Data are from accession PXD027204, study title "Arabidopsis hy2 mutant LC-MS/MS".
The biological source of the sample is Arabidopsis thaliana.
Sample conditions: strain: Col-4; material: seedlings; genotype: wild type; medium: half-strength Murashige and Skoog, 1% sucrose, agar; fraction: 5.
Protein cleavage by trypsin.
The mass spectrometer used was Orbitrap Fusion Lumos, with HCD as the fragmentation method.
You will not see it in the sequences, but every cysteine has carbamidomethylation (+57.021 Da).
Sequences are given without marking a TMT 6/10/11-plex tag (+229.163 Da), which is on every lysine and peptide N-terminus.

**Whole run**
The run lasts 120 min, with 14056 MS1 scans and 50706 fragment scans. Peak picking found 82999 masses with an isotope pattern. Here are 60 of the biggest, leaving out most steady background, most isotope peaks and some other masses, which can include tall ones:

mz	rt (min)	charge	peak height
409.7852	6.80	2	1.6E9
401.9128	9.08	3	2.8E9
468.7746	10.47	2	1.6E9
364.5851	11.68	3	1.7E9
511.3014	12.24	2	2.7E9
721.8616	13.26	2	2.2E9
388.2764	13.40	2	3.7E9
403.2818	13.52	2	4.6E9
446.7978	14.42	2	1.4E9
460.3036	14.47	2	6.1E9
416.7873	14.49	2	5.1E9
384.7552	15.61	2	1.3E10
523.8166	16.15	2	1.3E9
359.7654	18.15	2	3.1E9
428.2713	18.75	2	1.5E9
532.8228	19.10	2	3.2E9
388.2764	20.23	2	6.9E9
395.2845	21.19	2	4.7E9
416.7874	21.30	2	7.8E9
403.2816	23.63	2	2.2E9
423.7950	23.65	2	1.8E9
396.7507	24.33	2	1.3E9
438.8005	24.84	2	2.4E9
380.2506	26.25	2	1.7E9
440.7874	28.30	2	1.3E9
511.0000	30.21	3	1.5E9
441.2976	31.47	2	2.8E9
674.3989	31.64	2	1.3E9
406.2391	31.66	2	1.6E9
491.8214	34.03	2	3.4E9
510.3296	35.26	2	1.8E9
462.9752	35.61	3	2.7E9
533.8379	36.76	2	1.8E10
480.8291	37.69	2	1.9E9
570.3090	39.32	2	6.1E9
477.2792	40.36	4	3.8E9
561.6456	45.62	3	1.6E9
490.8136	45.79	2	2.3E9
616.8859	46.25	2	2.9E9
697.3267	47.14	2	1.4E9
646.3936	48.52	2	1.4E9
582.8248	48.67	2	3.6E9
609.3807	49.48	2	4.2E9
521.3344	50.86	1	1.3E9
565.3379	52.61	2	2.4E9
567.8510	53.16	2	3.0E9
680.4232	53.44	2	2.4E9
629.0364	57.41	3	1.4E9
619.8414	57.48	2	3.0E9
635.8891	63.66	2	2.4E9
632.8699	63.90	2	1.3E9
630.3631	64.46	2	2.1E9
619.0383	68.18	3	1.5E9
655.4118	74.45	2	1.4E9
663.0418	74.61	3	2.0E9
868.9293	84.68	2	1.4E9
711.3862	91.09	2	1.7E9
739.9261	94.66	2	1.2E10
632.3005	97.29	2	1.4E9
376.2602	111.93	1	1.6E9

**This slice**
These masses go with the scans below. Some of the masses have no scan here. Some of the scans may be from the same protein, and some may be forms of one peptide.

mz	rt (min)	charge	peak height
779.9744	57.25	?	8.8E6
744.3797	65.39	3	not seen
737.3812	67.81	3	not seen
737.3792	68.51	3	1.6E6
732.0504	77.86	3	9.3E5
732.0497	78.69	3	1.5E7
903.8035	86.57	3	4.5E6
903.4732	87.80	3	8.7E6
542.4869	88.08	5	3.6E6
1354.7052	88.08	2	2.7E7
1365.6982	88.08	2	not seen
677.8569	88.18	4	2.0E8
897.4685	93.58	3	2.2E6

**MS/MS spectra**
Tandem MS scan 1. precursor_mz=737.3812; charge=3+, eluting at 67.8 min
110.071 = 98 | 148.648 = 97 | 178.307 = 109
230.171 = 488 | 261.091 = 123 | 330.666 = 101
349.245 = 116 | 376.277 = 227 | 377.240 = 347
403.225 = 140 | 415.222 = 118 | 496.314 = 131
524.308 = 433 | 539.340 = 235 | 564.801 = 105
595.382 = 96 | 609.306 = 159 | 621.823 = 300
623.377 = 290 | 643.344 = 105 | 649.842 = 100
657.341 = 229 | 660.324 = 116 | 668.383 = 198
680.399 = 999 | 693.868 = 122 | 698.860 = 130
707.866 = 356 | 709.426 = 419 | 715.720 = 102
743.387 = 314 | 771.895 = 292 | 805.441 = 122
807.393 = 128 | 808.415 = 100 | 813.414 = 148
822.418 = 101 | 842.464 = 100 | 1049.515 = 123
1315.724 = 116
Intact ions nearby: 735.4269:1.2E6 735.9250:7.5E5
Peptide: DAPM[+15.9949]FVVGVN[+0.9840]EHEYK
Confidence: 0.95
Also possible: -
Peaks accounted for: 376.277 (y1); 539.340 (y2); 668.383 (y3); 805.441 (y4); 403.225 (y4²⁺); 1049.515 (y6); 660.324 (b4); 807.393 (b5); 842.464 (b6-CH4SO); 110.071 (Imm-H); 230.171 (tag ion)

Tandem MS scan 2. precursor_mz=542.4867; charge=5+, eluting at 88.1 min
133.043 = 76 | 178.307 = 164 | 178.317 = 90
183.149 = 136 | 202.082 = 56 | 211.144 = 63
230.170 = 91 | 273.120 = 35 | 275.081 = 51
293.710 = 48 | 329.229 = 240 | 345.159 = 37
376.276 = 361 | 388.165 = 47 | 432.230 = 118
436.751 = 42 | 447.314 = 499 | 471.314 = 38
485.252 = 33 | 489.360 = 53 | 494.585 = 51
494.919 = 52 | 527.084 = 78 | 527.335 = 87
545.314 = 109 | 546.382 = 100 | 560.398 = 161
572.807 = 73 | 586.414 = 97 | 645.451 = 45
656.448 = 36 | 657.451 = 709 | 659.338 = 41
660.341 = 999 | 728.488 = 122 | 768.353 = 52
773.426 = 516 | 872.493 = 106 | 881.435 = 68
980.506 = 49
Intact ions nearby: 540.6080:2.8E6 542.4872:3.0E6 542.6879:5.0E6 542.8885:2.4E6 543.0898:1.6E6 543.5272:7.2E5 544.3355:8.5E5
Peptide: SDLDIVSNASCTTNCLAPLAK
Confidence: 0.99
Also possible: -
Peaks accounted for: 376.276 (y1); 447.314 (y2); 560.398 (y3); 657.451 (y4); 329.229 (y4²⁺); 728.488 (y5); 432.230 (b2); 545.314 (b3); 660.341 (b4); 773.426 (b5); 872.493 (b6); 183.149 (internal PL-CO); 202.082 (internal SN); 211.144 (internal PL); 273.120 (internal SNA); 275.081 (internal NC); 345.159 (internal CLA); 388.165 (internal NCL); 133.043 (Imm-C(cam)); 230.170 (tag ion)

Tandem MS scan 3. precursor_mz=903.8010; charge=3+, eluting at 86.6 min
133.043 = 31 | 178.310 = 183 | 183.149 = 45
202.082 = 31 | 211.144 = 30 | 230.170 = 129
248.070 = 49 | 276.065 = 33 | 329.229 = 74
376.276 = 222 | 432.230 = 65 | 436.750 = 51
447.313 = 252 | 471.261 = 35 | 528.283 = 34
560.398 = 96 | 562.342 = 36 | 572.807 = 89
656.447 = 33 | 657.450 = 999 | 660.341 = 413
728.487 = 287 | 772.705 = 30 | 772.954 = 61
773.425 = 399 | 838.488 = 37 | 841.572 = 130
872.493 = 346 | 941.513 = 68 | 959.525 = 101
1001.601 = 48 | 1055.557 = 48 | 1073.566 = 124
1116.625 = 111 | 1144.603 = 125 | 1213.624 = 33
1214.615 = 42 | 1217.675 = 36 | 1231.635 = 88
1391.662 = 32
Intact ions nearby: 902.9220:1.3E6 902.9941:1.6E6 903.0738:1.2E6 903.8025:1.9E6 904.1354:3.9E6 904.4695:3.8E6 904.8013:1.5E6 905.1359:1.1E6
Against scan 2, the neutral mass is about 0.98 Da heavier. Shared peaks include scan 2's b5, b6, y1, y2, y3, y4, y4²⁺ and y5.
Peptide: SDLDIVSNASCTTN[+0.9840]CLAPLAK
Confidence: 0.99
Also possible: -
Peaks accounted for: 376.276 (y1); 447.313 (y2); 560.398 (y3); 657.450 (y4); 329.229 (y4²⁺); 728.487 (y5); 841.572 (y6); 1001.601 (y7); 1116.625 (y8); 1217.675 (y9); 432.230 (b2); 660.341 (b4); 773.425 (b5); 872.493 (b6); 959.525 (b7); 1073.566 (b8); 1144.603 (b9); 1231.635 (b10); 1391.662 (b11); 941.513 (b7-H2O); 1055.557 (b8-H2O); 1213.624 (b10-H2O); 1214.615 (b10-NH3); 183.149 (internal PL-CO); 202.082 (internal SN); 211.144 (internal PL); 248.070 (internal SC); 276.065 (internal N[+0.9840]C); 133.043 (Imm-C(cam)); 230.170 (tag ion)

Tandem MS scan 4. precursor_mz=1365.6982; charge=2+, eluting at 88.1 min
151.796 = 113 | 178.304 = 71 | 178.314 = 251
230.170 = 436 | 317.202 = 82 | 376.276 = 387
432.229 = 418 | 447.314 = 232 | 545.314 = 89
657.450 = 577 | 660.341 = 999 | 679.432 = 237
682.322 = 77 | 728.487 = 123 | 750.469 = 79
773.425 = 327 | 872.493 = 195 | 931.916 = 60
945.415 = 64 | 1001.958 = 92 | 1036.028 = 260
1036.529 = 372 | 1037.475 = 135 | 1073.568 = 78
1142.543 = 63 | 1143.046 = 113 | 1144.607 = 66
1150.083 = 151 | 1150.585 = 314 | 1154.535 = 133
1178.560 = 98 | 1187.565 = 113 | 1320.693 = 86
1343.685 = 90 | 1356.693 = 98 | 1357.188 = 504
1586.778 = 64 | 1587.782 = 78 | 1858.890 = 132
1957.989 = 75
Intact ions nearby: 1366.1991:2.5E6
Peptide: not identified

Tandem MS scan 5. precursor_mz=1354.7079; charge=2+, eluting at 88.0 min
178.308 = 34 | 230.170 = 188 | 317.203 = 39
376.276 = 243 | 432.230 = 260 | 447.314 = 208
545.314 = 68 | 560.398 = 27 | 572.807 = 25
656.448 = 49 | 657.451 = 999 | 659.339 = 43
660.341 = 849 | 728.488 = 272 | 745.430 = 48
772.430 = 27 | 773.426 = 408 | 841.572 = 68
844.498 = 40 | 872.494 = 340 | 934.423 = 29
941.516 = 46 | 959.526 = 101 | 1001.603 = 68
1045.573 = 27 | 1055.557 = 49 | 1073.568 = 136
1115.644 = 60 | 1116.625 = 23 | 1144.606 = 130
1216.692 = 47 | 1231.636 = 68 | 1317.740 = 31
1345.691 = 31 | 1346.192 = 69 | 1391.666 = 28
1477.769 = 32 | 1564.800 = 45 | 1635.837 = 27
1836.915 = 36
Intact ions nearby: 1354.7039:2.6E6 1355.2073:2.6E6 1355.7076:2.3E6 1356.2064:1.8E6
Same neutral mass as scan 2, at another charge and at about the same time. Recurring here: that scan's b4, b5, b6, y1, y2, y3, y4 and y5.
Peptide: SDLDIVSNASCTTNCLAPLAK
Confidence: 0.99
Also possible: -
Peaks accounted for: 376.276 (y1); 447.314 (y2); 560.398 (y3); 657.451 (y4); 728.488 (y5); 841.572 (y6); 1001.603 (y7); 1115.644 (y8); 1216.692 (y9); 1317.740 (y10); 1477.769 (y11); 1564.800 (y12); 1635.837 (y13); 1836.915 (y15); 317.203 (b1); 432.230 (b2); 545.314 (b3); 660.341 (b4); 773.426 (b5); 872.494 (b6); 959.526 (b7); 1073.568 (b8); 1144.606 (b9); 1231.636 (b10); 1391.666 (b11); 941.516 (b7-H2O); 1055.557 (b8-H2O); 745.430 (a5); 844.498 (a6); 1045.573 (a8); 1345.691 (precursor-H2O²⁺); 1346.192 (precursor-NH3²⁺); 230.170 (tag ion)

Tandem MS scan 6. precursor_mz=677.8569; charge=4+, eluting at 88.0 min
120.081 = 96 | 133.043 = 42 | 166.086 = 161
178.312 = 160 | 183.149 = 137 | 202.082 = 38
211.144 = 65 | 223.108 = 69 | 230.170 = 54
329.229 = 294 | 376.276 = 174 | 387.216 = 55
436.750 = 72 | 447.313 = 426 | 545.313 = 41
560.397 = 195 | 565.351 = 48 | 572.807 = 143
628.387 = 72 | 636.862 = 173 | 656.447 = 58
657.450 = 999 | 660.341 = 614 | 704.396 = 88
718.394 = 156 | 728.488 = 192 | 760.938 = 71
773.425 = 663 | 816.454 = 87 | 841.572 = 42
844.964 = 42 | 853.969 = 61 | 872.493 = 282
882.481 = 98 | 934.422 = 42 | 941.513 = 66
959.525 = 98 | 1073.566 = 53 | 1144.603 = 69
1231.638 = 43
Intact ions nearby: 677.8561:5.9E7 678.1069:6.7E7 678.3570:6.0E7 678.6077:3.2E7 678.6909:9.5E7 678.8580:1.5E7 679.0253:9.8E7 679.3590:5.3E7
The same neutral mass as scan 2, in a different charge state and at about the same time. Recurring here: that scan's b5, b6, y1, y2, y3, y4, y4²⁺ and y5.
Peptide: SDLDIVSNASCTTNCLAPLAK
Confidence: 0.99
Also possible: -
Peaks accounted for: 376.276 (y1); 447.313 (y2); 560.397 (y3); 657.450 (y4); 329.229 (y4²⁺); 728.488 (y5); 841.572 (y6); 545.313 (b3); 660.341 (b4); 773.425 (b5); 872.493 (b6); 959.525 (b7); 1073.566 (b8); 1144.603 (b9); 1231.638 (b10); 941.513 (b7-H2O); 183.149 (internal PL-CO); 202.082 (internal SN); 211.144 (internal PL); 133.043 (Imm-C(cam)); 230.170 (tag ion)

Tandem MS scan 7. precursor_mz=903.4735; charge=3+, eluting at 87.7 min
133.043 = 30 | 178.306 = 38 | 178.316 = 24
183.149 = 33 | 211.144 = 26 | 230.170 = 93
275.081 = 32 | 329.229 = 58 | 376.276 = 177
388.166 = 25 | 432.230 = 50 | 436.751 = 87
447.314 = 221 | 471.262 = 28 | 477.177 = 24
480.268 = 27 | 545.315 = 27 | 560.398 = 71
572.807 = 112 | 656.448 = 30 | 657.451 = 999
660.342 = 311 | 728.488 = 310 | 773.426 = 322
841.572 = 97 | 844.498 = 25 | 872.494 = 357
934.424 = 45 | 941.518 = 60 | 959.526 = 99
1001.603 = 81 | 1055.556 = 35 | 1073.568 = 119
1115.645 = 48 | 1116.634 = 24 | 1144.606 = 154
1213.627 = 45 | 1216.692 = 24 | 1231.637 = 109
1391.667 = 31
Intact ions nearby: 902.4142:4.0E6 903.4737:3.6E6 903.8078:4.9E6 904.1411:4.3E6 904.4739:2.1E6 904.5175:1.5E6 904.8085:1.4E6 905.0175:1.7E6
The same neutral mass as scan 6, at another charge and at about the same time. The peaks in common include scan 6's b10, y1, y2, y3, y4, y4²⁺, y5 and y6.
Peptide: SDLDIVSNASCTTNCLAPLAK
Confidence: 0.99
Also possible: -
Peaks accounted for: 376.276 (y1); 447.314 (y2); 560.398 (y3); 657.451 (y4); 329.229 (y4²⁺); 728.488 (y5); 841.572 (y6); 1001.603 (y7); 1115.645 (y8); 1216.692 (y9); 432.230 (b2); 545.315 (b3); 660.342 (b4); 773.426 (b5); 872.494 (b6); 959.526 (b7); 1073.568 (b8); 1144.606 (b9); 1231.637 (b10); 1391.667 (b11); 941.518 (b7-H2O); 1055.556 (b8-H2O); 1213.627 (b10-H2O); 844.498 (a6); 183.149 (internal PL-CO); 211.144 (internal PL); 275.081 (internal NC); 388.166 (internal NCL); 477.177 (internal CTTN); 133.043 (Imm-C(cam)); 230.170 (tag ion)

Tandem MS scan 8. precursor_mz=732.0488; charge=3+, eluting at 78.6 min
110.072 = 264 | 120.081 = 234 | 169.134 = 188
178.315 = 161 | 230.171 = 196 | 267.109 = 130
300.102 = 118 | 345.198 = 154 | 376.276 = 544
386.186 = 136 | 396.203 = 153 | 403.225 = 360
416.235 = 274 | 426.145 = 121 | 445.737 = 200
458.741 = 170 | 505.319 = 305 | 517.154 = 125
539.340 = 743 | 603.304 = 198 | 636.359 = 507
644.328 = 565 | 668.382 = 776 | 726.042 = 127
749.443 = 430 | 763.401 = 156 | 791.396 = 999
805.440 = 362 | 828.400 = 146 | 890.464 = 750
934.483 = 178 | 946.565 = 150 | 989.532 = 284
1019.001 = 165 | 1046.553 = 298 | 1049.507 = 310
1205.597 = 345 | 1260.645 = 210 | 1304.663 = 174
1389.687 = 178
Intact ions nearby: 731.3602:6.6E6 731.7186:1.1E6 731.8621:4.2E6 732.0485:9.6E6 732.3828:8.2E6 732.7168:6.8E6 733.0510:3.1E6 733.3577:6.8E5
Compared with scan 1, the neutral mass is about 16.00 Da lighter. The peaks in common include scan 1's y1, y2, y3, y4, y4²⁺ and y6. Shifted by that mass: scan 1's b4 to 644.328, b5 to 791.396.
Peptide: DAPMFVVGVN[+0.9840]EHEYK
Confidence: 0.99
Also possible: -
Peaks accounted for: 376.276 (y1); 539.340 (y2); 668.382 (y3); 805.440 (y4); 403.225 (y4²⁺); 934.483 (y5); 1049.507 (y6); 1205.597 (y8); 603.304 (y8²⁺); 1304.663 (y9); 345.198 (b1); 416.235 (b2); 644.328 (b4); 791.396 (b5); 890.464 (b6); 989.532 (b7); 1046.553 (b8); 1260.645 (b10); 1389.687 (b11); 828.400 (b13²⁺); 458.741 (y5-H2O²⁺); 763.401 (a5); 726.042 (precursor-H2O³⁺); 267.109 (internal EH); 110.072 (Imm-H); 120.081 (Imm-F); 230.171 (tag ion)

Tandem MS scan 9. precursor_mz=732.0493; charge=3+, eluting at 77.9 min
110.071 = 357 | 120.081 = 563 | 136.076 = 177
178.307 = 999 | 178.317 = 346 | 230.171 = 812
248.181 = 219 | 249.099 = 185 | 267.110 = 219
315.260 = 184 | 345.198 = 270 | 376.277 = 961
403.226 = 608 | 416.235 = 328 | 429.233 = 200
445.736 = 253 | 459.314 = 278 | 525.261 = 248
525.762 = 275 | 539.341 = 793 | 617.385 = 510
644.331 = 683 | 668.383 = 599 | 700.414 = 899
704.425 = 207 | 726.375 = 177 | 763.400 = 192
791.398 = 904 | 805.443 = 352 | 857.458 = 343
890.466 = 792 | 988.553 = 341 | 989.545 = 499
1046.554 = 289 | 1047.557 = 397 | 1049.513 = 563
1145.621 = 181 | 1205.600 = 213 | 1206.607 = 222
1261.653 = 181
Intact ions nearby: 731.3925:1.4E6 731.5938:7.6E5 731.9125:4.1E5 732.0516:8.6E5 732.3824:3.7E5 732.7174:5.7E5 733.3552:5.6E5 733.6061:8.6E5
The same precursor as scan 8. The peaks in common include that scan's b8, y1, y2, y3, y4, y4²⁺, y6 and y8.
Peptide: DAPMFVVGVN[+0.9840]EHEYK
Confidence: 0.95
Also possible: -
Peaks accounted for: 376.277 (y1); 539.341 (y2); 668.383 (y3); 805.443 (y4); 403.226 (y4²⁺); 1049.513 (y6); 525.261 (y6²⁺); 1205.600 (y8); 345.198 (b1); 416.235 (b2); 644.331 (b4); 791.398 (b5); 890.466 (b6); 1046.554 (b8); 1145.621 (b9); 763.400 (a5); 726.375 (precursor-NH3³⁺); 249.099 (internal EH-H2O); 267.110 (internal EH); 110.071 (Imm-H); 120.081 (Imm-F); 136.076 (Imm-Y); 230.171 (tag ion); 525.762 (y6²⁺ isotope); 1206.607 (y8 isotope)

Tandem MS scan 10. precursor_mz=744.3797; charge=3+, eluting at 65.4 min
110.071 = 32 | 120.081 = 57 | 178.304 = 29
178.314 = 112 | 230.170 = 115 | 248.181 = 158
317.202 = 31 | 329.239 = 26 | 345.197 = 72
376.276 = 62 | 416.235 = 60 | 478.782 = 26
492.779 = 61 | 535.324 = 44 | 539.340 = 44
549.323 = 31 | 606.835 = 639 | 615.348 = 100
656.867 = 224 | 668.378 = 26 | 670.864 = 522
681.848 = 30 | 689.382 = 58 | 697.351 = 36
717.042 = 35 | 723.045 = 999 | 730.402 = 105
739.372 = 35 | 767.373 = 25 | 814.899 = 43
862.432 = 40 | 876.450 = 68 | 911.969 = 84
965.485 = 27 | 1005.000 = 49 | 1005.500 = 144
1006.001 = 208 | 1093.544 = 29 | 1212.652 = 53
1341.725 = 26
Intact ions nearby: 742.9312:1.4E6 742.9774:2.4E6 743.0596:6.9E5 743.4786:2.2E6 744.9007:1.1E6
Peptide: DAPM[+15.9949]FVVGVNEHEYK, carrying a sodium ion in place of a proton (+21.982 Da) at an undetermined site
Confidence: 0.35
Also possible: -
Peaks accounted for: 376.276 (y1); 539.340 (y2); 668.378 (y3); 345.197 (b1); 416.235 (b2); 317.202 (a1); 723.045 (precursor-CH4SO³⁺); 110.071 (Imm-H); 120.081 (Imm-F); 230.170 (tag ion)

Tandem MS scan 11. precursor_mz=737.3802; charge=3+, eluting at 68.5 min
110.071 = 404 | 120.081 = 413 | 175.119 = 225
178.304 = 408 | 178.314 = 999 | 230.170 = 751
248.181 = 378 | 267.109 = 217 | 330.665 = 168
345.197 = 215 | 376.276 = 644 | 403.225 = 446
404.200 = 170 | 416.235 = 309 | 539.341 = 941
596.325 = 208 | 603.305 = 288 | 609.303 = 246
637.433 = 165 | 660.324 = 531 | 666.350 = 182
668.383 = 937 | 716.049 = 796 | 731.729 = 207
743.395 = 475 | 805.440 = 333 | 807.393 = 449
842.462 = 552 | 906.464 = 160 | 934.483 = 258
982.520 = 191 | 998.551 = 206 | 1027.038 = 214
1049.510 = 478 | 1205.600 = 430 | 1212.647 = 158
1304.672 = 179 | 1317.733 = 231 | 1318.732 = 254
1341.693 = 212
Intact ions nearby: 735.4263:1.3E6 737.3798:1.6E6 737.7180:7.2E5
The same precursor as scan 1. Shared peaks include that scan's b4, b5, y1, y2, y3, y4, y4²⁺ and y6.
Peptide: DAPM[+15.9949]FVVGVN[+0.9840]EHEYK
Confidence: 0.95
Also possible: -
Peaks accounted for: 376.276 (y1); 539.341 (y2); 668.383 (y3); 805.440 (y4); 403.225 (y4²⁺); 934.483 (y5); 1049.510 (y6); 1205.600 (y8); 603.305 (y8²⁺); 1304.672 (y9); 345.197 (b1); 416.235 (b2); 660.324 (b4); 807.393 (b5); 906.464 (b6); 596.325 (b4-CH4SO); 743.395 (b5-CH4SO); 842.462 (b6-CH4SO); 998.551 (b8-CH4SO); 1212.647 (b10-CH4SO); 1341.693 (b11-CH4SO); 716.049 (precursor-CH4SO³⁺); 267.109 (internal EH); 110.071 (Imm-H); 120.081 (Imm-F); 230.170 (tag ion)

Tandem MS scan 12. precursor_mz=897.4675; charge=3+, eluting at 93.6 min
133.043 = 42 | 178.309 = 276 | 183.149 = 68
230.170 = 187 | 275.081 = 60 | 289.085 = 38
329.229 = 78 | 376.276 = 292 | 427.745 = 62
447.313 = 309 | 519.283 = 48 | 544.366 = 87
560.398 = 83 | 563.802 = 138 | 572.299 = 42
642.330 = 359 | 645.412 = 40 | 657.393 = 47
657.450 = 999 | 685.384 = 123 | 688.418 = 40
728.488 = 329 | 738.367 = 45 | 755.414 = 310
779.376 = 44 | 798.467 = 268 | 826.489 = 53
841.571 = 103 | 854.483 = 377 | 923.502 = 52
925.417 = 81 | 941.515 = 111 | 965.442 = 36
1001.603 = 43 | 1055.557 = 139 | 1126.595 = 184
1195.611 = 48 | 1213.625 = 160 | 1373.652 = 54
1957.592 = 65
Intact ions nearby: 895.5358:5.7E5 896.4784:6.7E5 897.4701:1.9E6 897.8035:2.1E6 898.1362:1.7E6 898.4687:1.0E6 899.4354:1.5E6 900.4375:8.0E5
Peptide: SD[-18.0106]LDIVSNASCTTNCLAPLAK
Confidence: 0.35
Also possible: SDLD[-18.0106]IVSNASCTTNCLAPLAK, 0.35; S[-18.0106]DLDIVSNASCTTNCLAPLAK, 0.20
The site of the modification is ambiguous.
Fragments explained for the first candidate: 376.276 (y1); 447.313 (y2); 560.398 (y3); 657.450 (y4); 329.229 (y4²⁺); 728.488 (y5); 841.571 (y6); 1001.603 (y7); 642.330 (b4); 755.414 (b5); 854.483 (b6); 941.515 (b7); 1055.557 (b8); 1126.595 (b9); 1213.625 (b10); 1373.652 (b11); 923.502 (b7-H2O); 1195.611 (b10-H2O); 826.489 (a6); 275.081 (internal NC); 133.043 (Imm-C(cam)); 230.170 (tag ion)

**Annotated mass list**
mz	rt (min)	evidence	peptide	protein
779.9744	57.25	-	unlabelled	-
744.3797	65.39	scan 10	DAPM[+15.9949]FVVGVNEHEYK and a sodium ion in place of a proton (+21.982 Da), position not fixed by the fragments (only a guess)	GAPC2 (or a close relative), if the peptide is right
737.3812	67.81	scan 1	DAPM[+15.9949]FVVGVN[+0.9840]EHEYK	GAPC2 (or a close relative)
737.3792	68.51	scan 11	DAPM[+15.9949]FVVGVN[+0.9840]EHEYK	GAPC2 (or a close relative)
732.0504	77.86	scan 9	DAPMFVVGVN[+0.9840]EHEYK	GAPC2 (or a close relative)
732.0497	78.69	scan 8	DAPMFVVGVN[+0.9840]EHEYK	GAPC2 (or a close relative)
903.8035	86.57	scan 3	SDLDIVSNASCTTN[+0.9840]CLAPLAK	GAPC2 (or a close relative)
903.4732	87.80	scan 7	SDLDIVSNASCTTNCLAPLAK	GAPC2 (or a close relative)
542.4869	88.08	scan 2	SDLDIVSNASCTTNCLAPLAK	GAPC2 (or a close relative)
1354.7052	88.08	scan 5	SDLDIVSNASCTTNCLAPLAK	GAPC2 (or a close relative)
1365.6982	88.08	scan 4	unlabelled	-
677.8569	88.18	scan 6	SDLDIVSNASCTTNCLAPLAK	GAPC2 (or a close relative)
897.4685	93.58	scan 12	SD[-18.0106]LDIVSNASCTTNCLAPLAK (site uncertain)	GAPC2 (or a close relative)

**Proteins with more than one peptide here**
- Scans 1, 2, 3, 5, 6, 7, 8, 9, 11 and 12: 2 peptides of Glyceraldehyde-3-phosphate dehydrogenase GAPC2, cytosolic (GAPC2, Q9FX54). These scans cover residues 131-166 of its 338 residues. Each could also come from a close relative. Scan 10 may belong here too.